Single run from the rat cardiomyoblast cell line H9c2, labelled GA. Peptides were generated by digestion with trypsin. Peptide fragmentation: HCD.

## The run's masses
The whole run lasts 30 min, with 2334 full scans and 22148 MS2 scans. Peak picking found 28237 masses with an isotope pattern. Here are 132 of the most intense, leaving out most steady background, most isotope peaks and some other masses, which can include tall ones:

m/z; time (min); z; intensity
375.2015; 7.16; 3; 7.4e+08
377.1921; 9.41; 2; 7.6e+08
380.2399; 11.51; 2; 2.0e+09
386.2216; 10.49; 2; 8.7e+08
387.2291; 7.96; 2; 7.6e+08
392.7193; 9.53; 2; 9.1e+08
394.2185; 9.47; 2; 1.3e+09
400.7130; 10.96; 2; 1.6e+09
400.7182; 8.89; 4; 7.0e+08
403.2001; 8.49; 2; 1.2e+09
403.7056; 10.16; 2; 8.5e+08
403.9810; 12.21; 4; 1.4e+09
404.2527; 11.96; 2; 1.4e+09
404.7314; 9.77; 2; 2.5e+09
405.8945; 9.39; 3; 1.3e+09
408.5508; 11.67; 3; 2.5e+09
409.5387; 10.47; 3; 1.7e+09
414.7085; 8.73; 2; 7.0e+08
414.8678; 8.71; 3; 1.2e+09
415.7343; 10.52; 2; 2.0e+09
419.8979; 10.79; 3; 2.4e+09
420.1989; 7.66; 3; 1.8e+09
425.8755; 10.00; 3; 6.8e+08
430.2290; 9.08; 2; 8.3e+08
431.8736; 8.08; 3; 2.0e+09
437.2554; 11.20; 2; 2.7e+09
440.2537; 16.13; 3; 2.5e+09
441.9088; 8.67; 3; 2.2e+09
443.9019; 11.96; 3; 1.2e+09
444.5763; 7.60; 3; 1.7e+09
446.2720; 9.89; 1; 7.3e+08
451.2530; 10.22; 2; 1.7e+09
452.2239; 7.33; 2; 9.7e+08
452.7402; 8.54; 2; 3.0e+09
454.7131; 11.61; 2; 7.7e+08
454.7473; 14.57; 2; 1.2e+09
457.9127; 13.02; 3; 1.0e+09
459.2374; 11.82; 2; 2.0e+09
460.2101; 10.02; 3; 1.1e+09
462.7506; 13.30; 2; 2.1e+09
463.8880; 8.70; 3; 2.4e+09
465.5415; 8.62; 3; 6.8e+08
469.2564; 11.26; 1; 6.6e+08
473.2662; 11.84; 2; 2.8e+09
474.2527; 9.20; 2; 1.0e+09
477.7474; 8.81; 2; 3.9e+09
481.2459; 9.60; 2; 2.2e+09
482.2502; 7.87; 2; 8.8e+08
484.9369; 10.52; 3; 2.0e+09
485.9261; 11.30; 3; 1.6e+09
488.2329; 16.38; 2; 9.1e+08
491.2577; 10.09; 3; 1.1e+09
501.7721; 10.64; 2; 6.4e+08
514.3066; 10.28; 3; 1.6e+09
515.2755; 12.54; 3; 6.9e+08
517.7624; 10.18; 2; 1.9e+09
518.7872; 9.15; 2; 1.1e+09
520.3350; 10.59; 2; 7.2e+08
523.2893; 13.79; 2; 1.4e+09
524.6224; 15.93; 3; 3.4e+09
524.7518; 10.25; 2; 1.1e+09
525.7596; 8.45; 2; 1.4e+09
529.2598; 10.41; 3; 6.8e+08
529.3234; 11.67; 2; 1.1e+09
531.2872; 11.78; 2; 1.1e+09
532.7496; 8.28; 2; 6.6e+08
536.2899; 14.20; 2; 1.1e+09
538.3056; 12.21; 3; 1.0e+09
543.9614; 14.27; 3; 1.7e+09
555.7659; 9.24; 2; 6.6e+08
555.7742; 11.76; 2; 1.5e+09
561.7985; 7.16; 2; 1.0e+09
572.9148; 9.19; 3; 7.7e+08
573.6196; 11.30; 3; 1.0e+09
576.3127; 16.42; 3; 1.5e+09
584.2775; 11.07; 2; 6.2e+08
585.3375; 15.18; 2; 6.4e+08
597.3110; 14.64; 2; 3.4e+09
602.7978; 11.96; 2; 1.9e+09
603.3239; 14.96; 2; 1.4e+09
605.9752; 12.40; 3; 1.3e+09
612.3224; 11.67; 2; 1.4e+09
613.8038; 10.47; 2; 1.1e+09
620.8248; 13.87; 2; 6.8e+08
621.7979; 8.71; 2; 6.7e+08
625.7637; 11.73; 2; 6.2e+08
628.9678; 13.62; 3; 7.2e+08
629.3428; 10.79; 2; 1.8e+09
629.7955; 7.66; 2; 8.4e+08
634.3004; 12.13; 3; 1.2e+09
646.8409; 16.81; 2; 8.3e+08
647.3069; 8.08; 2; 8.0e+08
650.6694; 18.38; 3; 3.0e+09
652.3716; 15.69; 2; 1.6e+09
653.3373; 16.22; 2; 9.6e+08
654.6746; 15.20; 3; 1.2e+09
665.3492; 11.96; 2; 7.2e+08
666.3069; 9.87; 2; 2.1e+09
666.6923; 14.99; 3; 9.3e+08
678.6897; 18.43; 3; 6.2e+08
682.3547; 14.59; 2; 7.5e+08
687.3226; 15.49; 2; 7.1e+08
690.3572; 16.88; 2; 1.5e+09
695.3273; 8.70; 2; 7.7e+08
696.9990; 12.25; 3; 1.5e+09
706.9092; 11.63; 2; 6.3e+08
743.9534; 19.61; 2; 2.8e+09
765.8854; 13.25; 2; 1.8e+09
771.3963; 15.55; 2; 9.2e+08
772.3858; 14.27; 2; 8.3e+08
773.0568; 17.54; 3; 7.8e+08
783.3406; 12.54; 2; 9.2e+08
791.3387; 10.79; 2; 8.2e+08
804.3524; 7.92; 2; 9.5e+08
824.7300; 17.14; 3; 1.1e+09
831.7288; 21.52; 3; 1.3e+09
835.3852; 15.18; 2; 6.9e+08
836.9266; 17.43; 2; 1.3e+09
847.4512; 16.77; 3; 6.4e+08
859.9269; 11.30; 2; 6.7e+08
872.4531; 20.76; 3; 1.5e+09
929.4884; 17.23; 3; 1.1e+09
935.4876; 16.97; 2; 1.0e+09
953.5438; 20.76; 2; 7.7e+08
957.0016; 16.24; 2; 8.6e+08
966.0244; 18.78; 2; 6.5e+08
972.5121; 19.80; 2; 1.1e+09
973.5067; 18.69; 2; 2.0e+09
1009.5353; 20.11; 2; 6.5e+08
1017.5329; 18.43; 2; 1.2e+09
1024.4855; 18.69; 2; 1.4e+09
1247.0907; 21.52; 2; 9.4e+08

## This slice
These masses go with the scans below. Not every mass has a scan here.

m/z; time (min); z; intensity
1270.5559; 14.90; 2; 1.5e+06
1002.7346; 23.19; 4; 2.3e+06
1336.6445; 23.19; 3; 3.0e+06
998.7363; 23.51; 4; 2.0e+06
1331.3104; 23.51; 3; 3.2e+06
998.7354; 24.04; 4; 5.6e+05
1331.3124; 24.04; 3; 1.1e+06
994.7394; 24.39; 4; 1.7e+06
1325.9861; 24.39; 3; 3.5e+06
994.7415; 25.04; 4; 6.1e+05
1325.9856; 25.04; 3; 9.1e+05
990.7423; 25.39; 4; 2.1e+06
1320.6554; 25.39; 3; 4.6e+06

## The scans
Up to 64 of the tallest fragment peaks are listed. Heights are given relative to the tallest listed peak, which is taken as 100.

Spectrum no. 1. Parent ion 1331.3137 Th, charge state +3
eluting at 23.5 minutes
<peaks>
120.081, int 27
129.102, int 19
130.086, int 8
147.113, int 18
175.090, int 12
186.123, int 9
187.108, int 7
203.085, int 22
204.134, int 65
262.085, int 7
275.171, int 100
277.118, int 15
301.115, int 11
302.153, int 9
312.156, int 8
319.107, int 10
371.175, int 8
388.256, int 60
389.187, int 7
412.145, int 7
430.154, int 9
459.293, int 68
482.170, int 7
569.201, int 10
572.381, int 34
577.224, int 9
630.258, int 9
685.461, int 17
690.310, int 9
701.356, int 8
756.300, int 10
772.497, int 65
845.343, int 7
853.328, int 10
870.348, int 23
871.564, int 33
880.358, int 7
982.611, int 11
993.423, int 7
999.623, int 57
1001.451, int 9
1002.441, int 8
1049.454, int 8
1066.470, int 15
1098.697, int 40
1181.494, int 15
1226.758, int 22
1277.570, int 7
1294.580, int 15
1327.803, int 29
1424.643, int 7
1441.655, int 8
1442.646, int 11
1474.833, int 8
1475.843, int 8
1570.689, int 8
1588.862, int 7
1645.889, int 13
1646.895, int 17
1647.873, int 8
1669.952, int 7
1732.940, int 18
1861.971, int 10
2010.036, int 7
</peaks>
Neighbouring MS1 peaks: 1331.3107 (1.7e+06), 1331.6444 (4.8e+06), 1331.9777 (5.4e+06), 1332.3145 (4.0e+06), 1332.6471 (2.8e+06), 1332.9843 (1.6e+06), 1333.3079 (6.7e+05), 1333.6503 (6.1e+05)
Fragment ions:
m/z 275.171: y3
m/z 459.293: y5
m/z 204.134: y2
m/z 772.497: y8
m/z 388.256: y4
m/z 999.623: y10
m/z 1098.697: y11
m/z 572.381: y6
m/z 871.564: y9
m/z 1327.803: y13
m/z 120.081: immonium F
m/z 870.348: b8
m/z 1226.758: y12
m/z 203.085: b2
m/z 129.102: y1-H2O
m/z 147.113: y1
m/z 1732.940: y17
m/z 1646.895: y16 isotope
m/z 685.461: y7
m/z 1181.494: b11
m/z 277.118: int. FE
m/z 1294.580: b12
m/z 1066.470: b10
m/z 1645.889: y16
m/z 175.090: a2
m/z 1442.646: b13 isotope
m/z 982.611: y10-NH3
m/z 301.115: int. AND
m/z 319.107: int. GM(ox)N
m/z 853.328: b8-NH3
m/z 756.300: b7
m/z 1861.971: y18
m/z 430.154: int. EAND
m/z 186.123: y2-H2O
m/z 302.153: b3
m/z 1441.655: b13
m/z 1570.689: b14
m/z 1475.843: y14 isotope
m/z 371.175: b4-H2O
m/z 130.086: y1-NH3
m/z 1474.833: y14
m/z 312.156: int. PVD
m/z 1049.454: b10-NH3
m/z 701.356: int. PVDLFE
m/z 1277.570: b12-NH3
m/z 389.187: b4
m/z 187.108: y2-NH3
m/z 262.085: int. M(ox)N
m/z 482.170: int. YGM(ox)N
m/z 1424.643: b13-NH3
m/z 1588.862: y15
Matches:
#1 AMVSYGM(ox)NPVDLFEANDLFESGNM(ox)TQVQVSLLALAGK 0.99

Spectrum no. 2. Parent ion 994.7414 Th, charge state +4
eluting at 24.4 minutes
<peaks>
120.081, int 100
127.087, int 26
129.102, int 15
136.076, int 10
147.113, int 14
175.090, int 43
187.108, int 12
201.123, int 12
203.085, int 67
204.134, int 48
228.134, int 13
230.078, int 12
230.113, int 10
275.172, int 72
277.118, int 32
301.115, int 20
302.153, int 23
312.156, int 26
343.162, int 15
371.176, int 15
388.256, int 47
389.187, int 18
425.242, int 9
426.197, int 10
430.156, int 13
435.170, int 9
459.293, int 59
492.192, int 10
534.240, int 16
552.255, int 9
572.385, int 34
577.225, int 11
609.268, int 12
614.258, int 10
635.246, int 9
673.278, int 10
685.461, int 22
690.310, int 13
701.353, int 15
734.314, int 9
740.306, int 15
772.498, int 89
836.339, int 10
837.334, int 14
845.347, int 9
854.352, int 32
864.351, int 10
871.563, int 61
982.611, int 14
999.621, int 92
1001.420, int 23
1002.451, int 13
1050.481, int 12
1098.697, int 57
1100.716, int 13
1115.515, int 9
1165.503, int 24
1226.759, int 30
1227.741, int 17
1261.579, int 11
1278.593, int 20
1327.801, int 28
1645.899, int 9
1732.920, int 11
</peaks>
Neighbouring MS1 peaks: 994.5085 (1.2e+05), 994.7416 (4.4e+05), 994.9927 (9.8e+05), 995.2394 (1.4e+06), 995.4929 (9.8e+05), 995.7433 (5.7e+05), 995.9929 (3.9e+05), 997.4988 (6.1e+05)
Against scan 1, the neutral mass is about 15.98 Da lighter. Recurring here: that scan's y8, y9, y10, y11, y12, y13, y16 and y17. Moved by the same mass: scan 1's b7 to 740.306, b8 to 854.352, b10 to 1050.481, b11 to 1165.503, b12 to 1278.593.
Fragment ions:
m/z 120.081: immonium F
m/z 999.621: y10
m/z 772.498: y8
m/z 275.172: y3
m/z 203.085: b2
m/z 871.563: y9
m/z 459.293: y5
m/z 1098.697: y11
m/z 204.134: y2
m/z 388.256: y4
m/z 175.090: a2
m/z 572.385: y6
m/z 277.118: int. FE
m/z 854.352: b8
m/z 1226.759: y12
m/z 1327.801: y13
m/z 312.156: int. PVD
m/z 1165.503: b11
m/z 302.153: b3
m/z 685.461: y7
m/z 1278.593: b12
m/z 301.115: int. AND
m/z 389.187: b4
m/z 534.240: b5-H2O
m/z 343.162: int. NDL
m/z 740.306: b7
m/z 701.353: int. PVDLFE
m/z 371.176: b4-H2O
m/z 129.102: y1-H2O
m/z 837.334: b8-NH3
m/z 147.113: y1
m/z 430.156: int. EAND
m/z 228.134: int. QV
m/z 609.268: b6
m/z 230.078: int. ND
m/z 187.108: y2-NH3
m/z 1050.481: b10
m/z 201.123: int. SL
m/z 1732.920: y17
m/z 136.076: immonium Y
m/z 836.339: b8-H2O
m/z 426.197: int. NPVD
m/z 230.113: int. TQ
m/z 425.242: int. PVDL
m/z 552.255: b5
m/z 1645.899: y16
Matches:
#1 AMVSYGMNPVDLFEANDLFESGNM(ox)TQVQVSLLALAGK 0.90

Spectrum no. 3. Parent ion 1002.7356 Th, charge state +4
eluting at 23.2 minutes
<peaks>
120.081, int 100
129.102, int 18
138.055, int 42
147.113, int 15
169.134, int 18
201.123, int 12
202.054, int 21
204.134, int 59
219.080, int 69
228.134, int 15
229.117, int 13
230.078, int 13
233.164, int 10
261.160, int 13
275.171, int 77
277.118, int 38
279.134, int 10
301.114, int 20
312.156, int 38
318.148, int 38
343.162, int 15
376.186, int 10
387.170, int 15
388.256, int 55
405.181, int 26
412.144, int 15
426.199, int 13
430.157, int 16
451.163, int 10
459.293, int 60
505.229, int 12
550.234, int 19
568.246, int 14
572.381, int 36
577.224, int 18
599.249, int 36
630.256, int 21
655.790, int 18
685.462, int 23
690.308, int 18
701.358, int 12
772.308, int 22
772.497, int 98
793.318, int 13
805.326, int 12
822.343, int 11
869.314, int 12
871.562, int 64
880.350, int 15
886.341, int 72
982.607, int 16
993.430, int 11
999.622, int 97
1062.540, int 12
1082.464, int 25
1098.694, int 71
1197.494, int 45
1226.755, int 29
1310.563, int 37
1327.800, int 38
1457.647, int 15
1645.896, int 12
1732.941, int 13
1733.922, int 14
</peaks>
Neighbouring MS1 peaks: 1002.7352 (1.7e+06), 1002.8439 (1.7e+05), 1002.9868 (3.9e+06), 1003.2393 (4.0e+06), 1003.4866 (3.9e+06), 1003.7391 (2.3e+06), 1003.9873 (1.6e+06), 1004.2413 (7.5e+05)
Fragment ions:
m/z 120.081: immonium F
m/z 772.497: y8
m/z 999.622: y10
m/z 275.171: y3
m/z 886.341: b8
m/z 1098.694: y11
m/z 871.562: y9
m/z 459.293: y5
m/z 204.134: y2
m/z 388.256: y4
m/z 1197.494: b11
m/z 312.156: int. PVD
m/z 318.148: int. MVS
m/z 1327.800: y13
m/z 277.118: int. FE
m/z 572.381: y6
m/z 1226.755: y12
m/z 1082.464: b10
m/z 685.462: y7
m/z 772.308: b7
m/z 301.114: int. AND
m/z 129.102: y1-H2O
m/z 430.157: int. EAND
m/z 343.162: int. NDL
m/z 147.113: y1
m/z 1457.647: b13
m/z 228.134: int. QV
m/z 230.078: int. ND
m/z 1732.941: y17
m/z 426.199: int. NPVD
m/z 229.117: int. DL
m/z 261.160: int. LF
m/z 201.123: int. SL
m/z 869.314: b8-NH3
m/z 505.229: int. DLFE
m/z 1645.896: y16
m/z 376.186: int. DLF
m/z 233.164: int. LF-CO
Matches:
#1 AMVSYGM(diox)NPVDLFEANDLFESGNM(ox)TQVQVSLLALAGK 0.45
#2 AM(diox)VSYGMNPVDLFEANDLFESGNM(ox)TQVQVSLLALAGK 0.40
The site of the modification is ambiguous.

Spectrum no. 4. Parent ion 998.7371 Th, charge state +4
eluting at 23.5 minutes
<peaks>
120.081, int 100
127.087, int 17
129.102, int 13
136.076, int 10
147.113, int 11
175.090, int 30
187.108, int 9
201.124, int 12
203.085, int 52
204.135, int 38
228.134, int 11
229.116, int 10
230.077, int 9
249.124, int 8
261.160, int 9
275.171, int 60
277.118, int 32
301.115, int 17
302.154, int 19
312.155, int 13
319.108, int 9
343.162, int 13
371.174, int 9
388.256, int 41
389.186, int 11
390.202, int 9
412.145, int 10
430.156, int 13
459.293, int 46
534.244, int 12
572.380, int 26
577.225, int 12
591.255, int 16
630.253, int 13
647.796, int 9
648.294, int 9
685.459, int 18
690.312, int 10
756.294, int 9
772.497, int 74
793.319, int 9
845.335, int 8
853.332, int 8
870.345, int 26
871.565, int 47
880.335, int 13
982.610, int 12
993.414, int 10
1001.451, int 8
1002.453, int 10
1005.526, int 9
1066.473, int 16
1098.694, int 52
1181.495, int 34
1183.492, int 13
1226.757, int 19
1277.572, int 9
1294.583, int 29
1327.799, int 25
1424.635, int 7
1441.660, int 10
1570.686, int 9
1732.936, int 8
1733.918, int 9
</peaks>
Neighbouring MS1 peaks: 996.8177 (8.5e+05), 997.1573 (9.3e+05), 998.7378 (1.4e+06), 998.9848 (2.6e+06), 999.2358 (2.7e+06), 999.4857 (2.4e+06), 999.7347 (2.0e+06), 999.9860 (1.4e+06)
The same neutral mass as scan 1, in a different charge state and at about the same time. The peaks in common include that scan's y6, y7, y8, y9, y11, y12, y13 and y17.
Fragment ions:
m/z 120.081: immonium F
m/z 772.497: y8
m/z 275.171: y3
m/z 1098.694: y11
m/z 203.085: b2
m/z 871.565: y9
m/z 459.293: y5
m/z 388.256: y4
m/z 204.135: y2
m/z 1181.495: b11
m/z 277.118: int. FE
m/z 175.090: a2
m/z 1294.583: b12
m/z 870.345: b8
m/z 572.380: y6
m/z 1327.799: y13
m/z 1226.757: y12
m/z 302.154: b3
m/z 685.459: y7
m/z 301.115: int. AND
m/z 591.255: b6-H2O
m/z 1066.473: b10
m/z 343.162: int. NDL
m/z 129.102: y1-H2O
m/z 430.156: int. EAND
m/z 312.155: int. PVD
m/z 534.244: b5-H2O
m/z 201.124: int. SL
m/z 982.610: y10-NH3
m/z 147.113: y1
m/z 228.134: int. QV
m/z 389.186: b4
m/z 1441.660: b13
m/z 229.116: int. DL
m/z 136.076: immonium Y
m/z 230.077: int. ND
m/z 371.174: b4-H2O
m/z 1277.572: b12-NH3
m/z 187.108: y2-NH3
m/z 756.294: b7
m/z 261.160: int. LF
m/z 319.108: int. GM(ox)N
m/z 390.202: int. LFE
m/z 1570.686: b14
m/z 853.332: b8-NH3
m/z 249.124: int. FE-CO
m/z 1732.936: y17
m/z 1424.635: b13-NH3
Matches:
#1 AMVSYGM(ox)NPVDLFEANDLFESGNM(ox)TQVQVSLLALAGK 0.99

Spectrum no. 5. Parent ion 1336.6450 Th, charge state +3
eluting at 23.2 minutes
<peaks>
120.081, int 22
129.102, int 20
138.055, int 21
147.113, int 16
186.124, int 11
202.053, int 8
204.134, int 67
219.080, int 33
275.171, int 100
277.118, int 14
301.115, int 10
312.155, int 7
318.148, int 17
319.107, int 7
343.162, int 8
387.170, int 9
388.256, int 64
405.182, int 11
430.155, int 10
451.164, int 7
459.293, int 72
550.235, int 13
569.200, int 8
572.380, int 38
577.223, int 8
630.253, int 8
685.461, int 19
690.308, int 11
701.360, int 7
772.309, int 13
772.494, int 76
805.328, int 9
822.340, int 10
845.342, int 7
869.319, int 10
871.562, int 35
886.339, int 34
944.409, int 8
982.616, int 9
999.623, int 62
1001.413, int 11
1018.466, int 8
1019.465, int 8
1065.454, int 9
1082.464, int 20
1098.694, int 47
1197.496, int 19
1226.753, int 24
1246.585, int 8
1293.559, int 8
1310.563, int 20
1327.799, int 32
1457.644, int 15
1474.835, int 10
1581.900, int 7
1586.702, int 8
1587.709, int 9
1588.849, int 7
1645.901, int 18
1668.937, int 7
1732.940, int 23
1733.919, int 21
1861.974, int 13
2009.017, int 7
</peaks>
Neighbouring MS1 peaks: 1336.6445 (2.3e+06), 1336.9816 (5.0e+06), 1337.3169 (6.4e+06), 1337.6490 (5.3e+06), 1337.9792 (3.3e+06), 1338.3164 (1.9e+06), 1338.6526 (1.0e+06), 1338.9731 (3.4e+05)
Fragment ions:
m/z 275.171: y3
m/z 772.494: y8
m/z 459.293: y5
m/z 204.134: y2
m/z 388.256: y4
m/z 999.623: y10
m/z 1098.694: y11
m/z 572.380: y6
m/z 871.562: y9
m/z 886.339: b8
m/z 1327.799: y13
m/z 1226.753: y12
m/z 1732.940: y17
m/z 120.081: immonium F
m/z 1082.464: b10
m/z 1310.563: b12
m/z 129.102: y1-H2O
m/z 685.461: y7
m/z 1197.496: b11
m/z 1645.901: y16
m/z 318.148: int. MVS
m/z 147.113: y1
m/z 1457.644: b13
m/z 277.118: int. FE
m/z 772.309: b7
m/z 1861.974: y18
m/z 186.124: y2-H2O
m/z 1474.835: y14
m/z 301.115: int. AND
m/z 430.155: int. EAND
m/z 869.319: b8-NH3
m/z 1587.709: b14 isotope
m/z 343.162: int. NDL
m/z 1586.702: b14
m/z 1293.559: b12-NH3
m/z 319.107: int. GNM(ox)
m/z 1668.937: y17-CH4SO
m/z 312.155: int. PVD
m/z 1581.900: y16-CH4SO
Matches:
#1 AMVSYGM(diox)NPVDLFEANDLFESGNM(ox)TQVQVSLLALAGK 0.45
#2 AM(diox)VSYGMNPVDLFEANDLFESGNM(ox)TQVQVSLLALAGK 0.40
The site of the modification is ambiguous.

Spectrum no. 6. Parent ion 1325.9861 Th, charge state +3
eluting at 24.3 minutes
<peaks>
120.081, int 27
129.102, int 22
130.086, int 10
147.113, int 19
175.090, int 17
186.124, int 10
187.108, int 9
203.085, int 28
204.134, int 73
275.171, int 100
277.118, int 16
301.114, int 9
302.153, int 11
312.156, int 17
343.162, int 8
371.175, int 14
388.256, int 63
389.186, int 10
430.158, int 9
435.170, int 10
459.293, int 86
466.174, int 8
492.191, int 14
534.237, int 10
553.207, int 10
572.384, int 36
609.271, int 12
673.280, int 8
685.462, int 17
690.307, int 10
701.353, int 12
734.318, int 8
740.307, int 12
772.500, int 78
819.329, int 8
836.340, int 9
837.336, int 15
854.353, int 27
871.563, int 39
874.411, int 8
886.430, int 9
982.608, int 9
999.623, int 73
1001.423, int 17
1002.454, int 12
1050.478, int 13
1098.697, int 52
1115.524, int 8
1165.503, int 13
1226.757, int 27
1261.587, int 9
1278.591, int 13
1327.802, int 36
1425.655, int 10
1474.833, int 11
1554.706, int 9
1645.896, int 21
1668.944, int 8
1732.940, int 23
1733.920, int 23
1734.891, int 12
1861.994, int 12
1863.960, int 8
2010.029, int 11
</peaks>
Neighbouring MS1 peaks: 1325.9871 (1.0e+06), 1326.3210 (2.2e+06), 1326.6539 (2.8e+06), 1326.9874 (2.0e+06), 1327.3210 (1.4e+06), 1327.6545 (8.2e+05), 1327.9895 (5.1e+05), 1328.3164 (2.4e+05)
Same neutral mass as scan 2, at another charge and at about the same time. Shared peaks include that scan's y8, y9, y10, y11, y12, y13, y16 and y17.
Fragment ions:
m/z 275.171: y3
m/z 459.293: y5
m/z 772.500: y8
m/z 204.134: y2
m/z 999.623: y10
m/z 388.256: y4
m/z 1098.697: y11
m/z 871.563: y9
m/z 572.384: y6
m/z 1327.802: y13
m/z 203.085: b2
m/z 120.081: immonium F
m/z 1226.757: y12
m/z 854.353: b8
m/z 1732.940: y17
m/z 129.102: y1-H2O
m/z 1645.896: y16
m/z 147.113: y1
m/z 312.156: int. PVD
m/z 685.462: y7
m/z 175.090: a2
m/z 277.118: int. FE
m/z 837.336: b8-NH3
m/z 371.175: b4-H2O
m/z 1165.503: b11
m/z 1278.591: b12
m/z 1050.478: b10
m/z 609.271: b6
m/z 701.353: int. PVDLFE
m/z 740.307: b7
m/z 1474.833: y14
m/z 302.153: b3
m/z 186.124: y2-H2O
m/z 130.086: y1-NH3
m/z 534.237: b5-H2O
m/z 389.186: b4
m/z 1425.655: b13
m/z 430.158: int. EAND
m/z 301.114: int. AND
m/z 836.340: b8-H2O
m/z 187.108: y2-NH3
m/z 1554.706: b14
m/z 466.174: int. YGMN
m/z 343.162: int. NDL
Matches:
#1 AMVSYGMNPVDLFEANDLFESGNM(ox)TQVQVSLLALAGK 0.90

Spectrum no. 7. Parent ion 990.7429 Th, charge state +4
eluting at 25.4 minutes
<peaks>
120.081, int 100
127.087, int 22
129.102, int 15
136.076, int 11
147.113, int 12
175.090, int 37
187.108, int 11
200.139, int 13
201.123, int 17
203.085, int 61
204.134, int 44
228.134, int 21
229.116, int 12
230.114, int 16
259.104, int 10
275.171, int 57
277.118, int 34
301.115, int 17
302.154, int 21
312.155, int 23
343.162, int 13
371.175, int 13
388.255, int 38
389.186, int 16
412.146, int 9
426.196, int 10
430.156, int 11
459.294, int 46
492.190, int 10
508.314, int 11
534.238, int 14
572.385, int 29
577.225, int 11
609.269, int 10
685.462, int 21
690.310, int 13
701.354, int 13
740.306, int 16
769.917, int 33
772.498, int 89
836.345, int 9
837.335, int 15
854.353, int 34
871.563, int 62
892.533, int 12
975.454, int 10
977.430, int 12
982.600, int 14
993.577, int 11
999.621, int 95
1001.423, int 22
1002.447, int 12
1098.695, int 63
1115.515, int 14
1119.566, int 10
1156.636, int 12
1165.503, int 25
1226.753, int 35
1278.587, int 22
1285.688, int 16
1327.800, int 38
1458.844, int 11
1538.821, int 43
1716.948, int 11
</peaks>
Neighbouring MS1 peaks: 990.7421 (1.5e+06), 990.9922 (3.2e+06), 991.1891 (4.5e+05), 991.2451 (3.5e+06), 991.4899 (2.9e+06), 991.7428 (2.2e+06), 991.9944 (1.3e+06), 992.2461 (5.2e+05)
Compared with scan 6, the neutral mass is about 15.99 Da lighter. Recurring here: that scan's y6, y7, y8, y9, y10, y11, y12 and y13. Moved by the same mass: that scan's y14 to 1458.844, y17 to 1716.948.
Fragment ions:
m/z 120.081: immonium F
m/z 999.621: y10
m/z 772.498: y8
m/z 1098.695: y11
m/z 871.563: y9
m/z 203.085: b2
m/z 275.171: y3
m/z 459.294: y5
m/z 204.134: y2
m/z 388.255: y4
m/z 1327.800: y13
m/z 175.090: a2
m/z 1226.753: y12
m/z 854.353: b8
m/z 277.118: int. FE
m/z 572.385: y6
m/z 1165.503: b11
m/z 312.155: int. PVD
m/z 1278.587: b12
m/z 302.154: b3
m/z 228.134: int. QV
m/z 685.462: y7
m/z 201.123: int. SL
m/z 301.115: int. AND
m/z 389.186: b4
m/z 230.114: int. TQ
m/z 740.306: b7
m/z 837.335: b8-NH3
m/z 129.102: y1-H2O
m/z 534.238: b5-H2O
m/z 982.600: y10-NH3
m/z 701.354: int. PVDLFE
m/z 371.175: b4-H2O
m/z 343.162: int. NDL
m/z 200.139: int. QV-CO
m/z 147.113: y1
m/z 430.156: int. EAND
m/z 187.108: y2-NH3
m/z 1716.948: y17
m/z 1458.844: y14
m/z 136.076: immonium Y
m/z 259.104: int. SGN
m/z 609.269: b6
m/z 426.196: int. NPVD
m/z 836.345: b8-H2O
Matches:
#1 AMVSYGMNPVDLFEANDLFESGNMTQVQVSLLALAGK 0.90
Further peaks fit a co-eluting peptide: EVTSDSGSIVVSGLTPGVEYTYTIQVLR (3+), giving y8 993.577, y9 1156.636, y10 1285.688, y13 1538.821

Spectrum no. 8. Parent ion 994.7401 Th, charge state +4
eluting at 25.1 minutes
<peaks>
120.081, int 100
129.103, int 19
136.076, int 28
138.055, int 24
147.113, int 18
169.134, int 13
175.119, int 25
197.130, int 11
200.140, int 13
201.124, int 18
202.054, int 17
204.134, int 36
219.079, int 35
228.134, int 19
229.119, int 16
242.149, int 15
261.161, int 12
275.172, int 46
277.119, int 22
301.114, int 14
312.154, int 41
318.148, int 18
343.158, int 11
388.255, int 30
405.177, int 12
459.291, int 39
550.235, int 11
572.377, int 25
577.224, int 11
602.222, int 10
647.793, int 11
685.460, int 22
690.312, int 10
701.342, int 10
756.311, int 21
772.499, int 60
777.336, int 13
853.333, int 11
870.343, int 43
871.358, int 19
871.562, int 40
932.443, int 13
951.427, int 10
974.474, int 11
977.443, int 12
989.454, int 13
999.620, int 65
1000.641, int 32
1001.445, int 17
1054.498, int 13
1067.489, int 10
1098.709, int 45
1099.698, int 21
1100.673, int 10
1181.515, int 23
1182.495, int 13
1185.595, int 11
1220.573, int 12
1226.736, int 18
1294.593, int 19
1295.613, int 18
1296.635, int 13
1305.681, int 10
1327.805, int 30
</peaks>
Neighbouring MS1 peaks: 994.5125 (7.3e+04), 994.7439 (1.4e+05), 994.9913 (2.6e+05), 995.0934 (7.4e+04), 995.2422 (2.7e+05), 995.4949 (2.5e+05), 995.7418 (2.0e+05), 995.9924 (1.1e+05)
Same neutral mass as scan 6, at another charge. A modification may sit on another residue here, which would move the fragments between the two sites. Shared peaks include scan 6's y6, y7, y8, y9, y10, y11, y12 and y13.
Fragment ions:
m/z 120.081: immonium F
m/z 999.620: y10
m/z 772.499: y8
m/z 275.172: y3
m/z 1098.709: y11
m/z 870.343: b8
m/z 312.154: int. PVD
m/z 871.562: y9
m/z 459.291: y5
m/z 204.134: y2
m/z 219.079: b2
m/z 1327.805: y13
m/z 388.255: y4
m/z 136.076: immonium Y
m/z 572.377: y6
m/z 1181.515: b11
m/z 685.460: y7
m/z 277.119: int. FE
m/z 756.311: b7
m/z 228.134: int. QV
m/z 129.103: y1-H2O
m/z 1294.593: b12
m/z 147.113: y1
m/z 318.148: b3
m/z 201.124: int. SL
m/z 1226.736: y12
m/z 229.119: int. DL
m/z 242.149: int. LAG
m/z 301.114: int. AND
m/z 200.140: int. QV-CO
m/z 169.134: int. PV-CO
m/z 405.177: b4
m/z 261.161: int. LF
m/z 853.333: b8-NH3
m/z 197.130: int. PV
m/z 550.235: b5-H2O
Matches:
#1 AM(ox)VSYGMNPVDLFEANDLFESGNMTQVQVSLLALAGK 0.99

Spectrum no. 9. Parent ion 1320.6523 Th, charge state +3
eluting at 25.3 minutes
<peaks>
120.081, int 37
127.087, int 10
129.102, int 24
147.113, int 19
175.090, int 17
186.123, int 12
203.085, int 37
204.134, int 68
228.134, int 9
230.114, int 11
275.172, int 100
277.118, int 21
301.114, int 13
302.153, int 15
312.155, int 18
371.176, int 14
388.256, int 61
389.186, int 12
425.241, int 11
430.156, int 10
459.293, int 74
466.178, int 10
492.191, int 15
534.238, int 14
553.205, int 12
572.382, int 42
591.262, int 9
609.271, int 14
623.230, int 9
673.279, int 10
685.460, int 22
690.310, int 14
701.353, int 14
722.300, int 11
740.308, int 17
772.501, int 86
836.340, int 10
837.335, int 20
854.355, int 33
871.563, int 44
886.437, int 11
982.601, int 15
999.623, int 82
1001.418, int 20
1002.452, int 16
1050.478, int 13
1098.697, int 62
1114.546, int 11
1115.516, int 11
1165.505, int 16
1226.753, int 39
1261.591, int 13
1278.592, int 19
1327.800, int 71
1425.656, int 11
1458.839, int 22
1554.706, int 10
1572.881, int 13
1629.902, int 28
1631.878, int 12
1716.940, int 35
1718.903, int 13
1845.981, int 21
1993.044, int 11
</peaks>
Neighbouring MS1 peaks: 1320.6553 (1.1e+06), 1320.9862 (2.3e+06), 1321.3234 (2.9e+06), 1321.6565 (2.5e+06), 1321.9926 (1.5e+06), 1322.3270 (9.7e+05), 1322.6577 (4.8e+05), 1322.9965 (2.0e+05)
The same neutral mass as scan 7, in a different charge state and at about the same time. The peaks in common include that scan's y8, y9, y10, y11, y12, y13, y14 and y17.
Fragment ions:
m/z 275.172: y3
m/z 772.501: y8
m/z 999.623: y10
m/z 459.293: y5
m/z 1327.800: y13
m/z 204.134: y2
m/z 1098.697: y11
m/z 388.256: y4
m/z 871.563: y9
m/z 572.382: y6
m/z 1226.753: y12
m/z 120.081: immonium F
m/z 203.085: b2
m/z 1716.940: y17
m/z 854.355: b8
m/z 1629.902: y16
m/z 129.102: y1-H2O
m/z 1458.839: y14
m/z 685.460: y7
m/z 277.118: int. FE
m/z 1845.981: y18
m/z 837.335: b8-NH3
m/z 1278.592: b12
m/z 147.113: y1
m/z 312.155: int. PVD
m/z 175.090: a2
m/z 740.308: b7
m/z 1165.505: b11
m/z 302.153: b3
m/z 982.601: y10-NH3
m/z 371.176: b4-H2O
m/z 609.271: b6
m/z 534.238: b5-H2O
m/z 701.353: int. PVDLFE
m/z 1572.881: y15
m/z 301.114: int. AND
m/z 1050.478: b10
m/z 389.186: b4
m/z 186.123: y2-H2O
m/z 230.114: int. TQ
m/z 425.241: int. PVDL
m/z 722.300: b7-H2O
m/z 1425.656: b13
m/z 1993.044: y19
m/z 1554.706: b14
m/z 430.156: int. EAND
m/z 836.340: b8-H2O
m/z 466.178: int. YGMN
m/z 228.134: int. QV
m/z 591.262: b6-H2O
Matches:
#1 AMVSYGMNPVDLFEANDLFESGNMTQVQVSLLALAGK 0.99

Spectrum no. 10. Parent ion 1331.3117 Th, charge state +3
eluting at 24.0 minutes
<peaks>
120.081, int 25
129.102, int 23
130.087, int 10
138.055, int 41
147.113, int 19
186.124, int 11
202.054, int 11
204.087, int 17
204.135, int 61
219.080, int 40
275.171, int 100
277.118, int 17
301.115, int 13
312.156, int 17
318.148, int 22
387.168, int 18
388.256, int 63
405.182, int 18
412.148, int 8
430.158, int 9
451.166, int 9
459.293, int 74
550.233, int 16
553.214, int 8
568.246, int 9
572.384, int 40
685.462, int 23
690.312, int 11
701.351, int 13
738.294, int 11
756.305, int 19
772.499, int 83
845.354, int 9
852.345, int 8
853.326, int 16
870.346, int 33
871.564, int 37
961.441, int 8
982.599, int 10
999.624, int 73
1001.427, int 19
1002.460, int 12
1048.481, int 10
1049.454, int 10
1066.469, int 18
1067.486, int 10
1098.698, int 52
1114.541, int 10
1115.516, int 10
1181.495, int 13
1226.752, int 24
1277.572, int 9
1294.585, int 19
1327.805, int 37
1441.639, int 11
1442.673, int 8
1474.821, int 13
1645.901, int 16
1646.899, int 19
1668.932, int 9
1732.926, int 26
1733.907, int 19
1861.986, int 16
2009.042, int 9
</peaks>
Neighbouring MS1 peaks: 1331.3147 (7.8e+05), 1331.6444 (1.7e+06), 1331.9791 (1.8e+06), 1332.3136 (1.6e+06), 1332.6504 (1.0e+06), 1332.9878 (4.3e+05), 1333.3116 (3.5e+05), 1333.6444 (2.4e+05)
Same precursor as scan 1. A modification may sit on another residue here, which would move the fragments between the two sites. Shared peaks include that scan's y10, y11, y12, y13, y14, y16, y17 and y18.
Fragment ions:
m/z 275.171: y3
m/z 772.499: y8
m/z 459.293: y5
m/z 999.624: y10
m/z 388.256: y4
m/z 204.135: y2
m/z 1098.698: y11
m/z 219.080: b2
m/z 572.384: y6
m/z 1327.805: y13
m/z 871.564: y9
m/z 870.346: b8
m/z 1732.926: y17
m/z 120.081: immonium F
m/z 1226.752: y12
m/z 129.102: y1-H2O
m/z 685.462: y7
m/z 318.148: b3
m/z 147.113: y1
m/z 1294.585: b12
m/z 756.305: b7
m/z 1646.899: y16 isotope
m/z 405.182: b4
m/z 387.168: b4-H2O
m/z 1066.469: b10
m/z 312.156: int. PVD
m/z 277.118: int. FE
m/z 853.326: b8-NH3
m/z 1645.901: y16
m/z 1861.986: y18
m/z 550.233: b5-H2O
m/z 1474.821: y14
m/z 1181.495: b11
m/z 701.351: int. PVDLFE
m/z 301.115: int. AND
m/z 1441.639: b13
m/z 738.294: b7-H2O
m/z 186.124: y2-H2O
m/z 1049.454: b10-NH3
m/z 130.087: y1-NH3
m/z 982.599: y10-NH3
m/z 2009.042: y19
m/z 1277.572: b12-NH3
m/z 1668.932: y17-CH4SO
m/z 568.246: b5
m/z 430.158: int. EAND
m/z 852.345: b8-H2O
Matches:
#1 AM(ox)VSYGMNPVDLFEANDLFESGNM(ox)TQVQVSLLALAGK 0.99

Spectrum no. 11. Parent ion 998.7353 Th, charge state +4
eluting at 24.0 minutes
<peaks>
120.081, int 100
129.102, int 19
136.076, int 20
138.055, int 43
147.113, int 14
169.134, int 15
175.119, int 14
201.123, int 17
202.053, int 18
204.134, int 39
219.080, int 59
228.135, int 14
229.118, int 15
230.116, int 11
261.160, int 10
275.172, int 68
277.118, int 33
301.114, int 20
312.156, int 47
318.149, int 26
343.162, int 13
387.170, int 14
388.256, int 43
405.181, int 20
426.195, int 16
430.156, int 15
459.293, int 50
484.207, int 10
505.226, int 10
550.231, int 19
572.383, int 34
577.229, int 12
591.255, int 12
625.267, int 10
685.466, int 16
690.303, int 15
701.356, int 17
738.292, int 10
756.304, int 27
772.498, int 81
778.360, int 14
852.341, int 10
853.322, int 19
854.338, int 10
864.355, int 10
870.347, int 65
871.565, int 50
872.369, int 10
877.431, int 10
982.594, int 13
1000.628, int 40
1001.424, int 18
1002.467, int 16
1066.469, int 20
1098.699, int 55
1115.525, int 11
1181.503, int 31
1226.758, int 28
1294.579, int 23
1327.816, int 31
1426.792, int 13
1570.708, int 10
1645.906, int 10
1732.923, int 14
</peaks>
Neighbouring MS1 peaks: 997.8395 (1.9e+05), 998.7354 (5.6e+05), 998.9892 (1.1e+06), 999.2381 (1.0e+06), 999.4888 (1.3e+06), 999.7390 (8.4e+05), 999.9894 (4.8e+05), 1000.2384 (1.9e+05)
The same neutral mass as scan 10, in a different charge state and at about the same time. Shared peaks include that scan's y7, y8, y9, y11, y12, y13, y16 and y17.
Fragment ions:
m/z 120.081: immonium F
m/z 772.498: y8
m/z 275.172: y3
m/z 870.347: b8
m/z 219.080: b2
m/z 1098.699: y11
m/z 871.565: y9
m/z 459.293: y5
m/z 312.156: int. PVD
m/z 388.256: y4
m/z 204.134: y2
m/z 572.383: y6
m/z 277.118: int. FE
m/z 1327.816: y13
m/z 1181.503: b11
m/z 1226.758: y12
m/z 756.304: b7
m/z 318.149: b3
m/z 1294.579: b12
m/z 136.076: immonium Y
m/z 405.181: b4
m/z 301.114: int. AND
m/z 1066.469: b10
m/z 550.231: b5-H2O
m/z 129.102: y1-H2O
m/z 853.322: b8-NH3
m/z 201.123: int. SL
m/z 701.356: int. PVDLFE
m/z 1002.467: b10-CH4SO
m/z 685.466: y7
m/z 229.118: int. DL
m/z 430.156: int. EAND
m/z 147.113: y1
m/z 387.170: b4-H2O
m/z 228.135: int. QV
m/z 1732.923: y17
m/z 343.162: int. NDL
m/z 982.594: y10-NH3
m/z 230.116: int. TQ
m/z 852.341: b8-H2O
m/z 625.267: b6
m/z 505.226: int. DLFE
m/z 1645.906: y16
m/z 261.160: int. LF
m/z 1570.708: b14
m/z 738.292: b7-H2O
Matches:
#1 AM(ox)VSYGMNPVDLFEANDLFESGNM(ox)TQVQVSLLALAGK 0.99

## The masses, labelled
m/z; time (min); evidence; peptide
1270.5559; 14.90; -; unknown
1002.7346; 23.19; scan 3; AMVSYGM(diox)NPVDLFEANDLFESGNM(ox)TQVQVSLLALAGK (site uncertain)
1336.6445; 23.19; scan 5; AMVSYGM(diox)NPVDLFEANDLFESGNM(ox)TQVQVSLLALAGK (site uncertain)
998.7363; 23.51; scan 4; AMVSYGM(ox)NPVDLFEANDLFESGNM(ox)TQVQVSLLALAGK
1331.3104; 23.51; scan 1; AMVSYGM(ox)NPVDLFEANDLFESGNM(ox)TQVQVSLLALAGK
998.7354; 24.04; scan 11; AM(ox)VSYGMNPVDLFEANDLFESGNM(ox)TQVQVSLLALAGK
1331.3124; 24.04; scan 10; AM(ox)VSYGMNPVDLFEANDLFESGNM(ox)TQVQVSLLALAGK
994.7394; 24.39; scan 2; AMVSYGMNPVDLFEANDLFESGNM(ox)TQVQVSLLALAGK
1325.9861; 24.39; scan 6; AMVSYGMNPVDLFEANDLFESGNM(ox)TQVQVSLLALAGK
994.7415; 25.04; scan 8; AM(ox)VSYGMNPVDLFEANDLFESGNMTQVQVSLLALAGK
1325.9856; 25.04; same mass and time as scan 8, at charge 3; AM(ox)VSYGMNPVDLFEANDLFESGNMTQVQVSLLALAGK
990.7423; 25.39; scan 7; AMVSYGMNPVDLFEANDLFESGNMTQVQVSLLALAGK
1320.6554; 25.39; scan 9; AMVSYGMNPVDLFEANDLFESGNMTQVQVSLLALAGK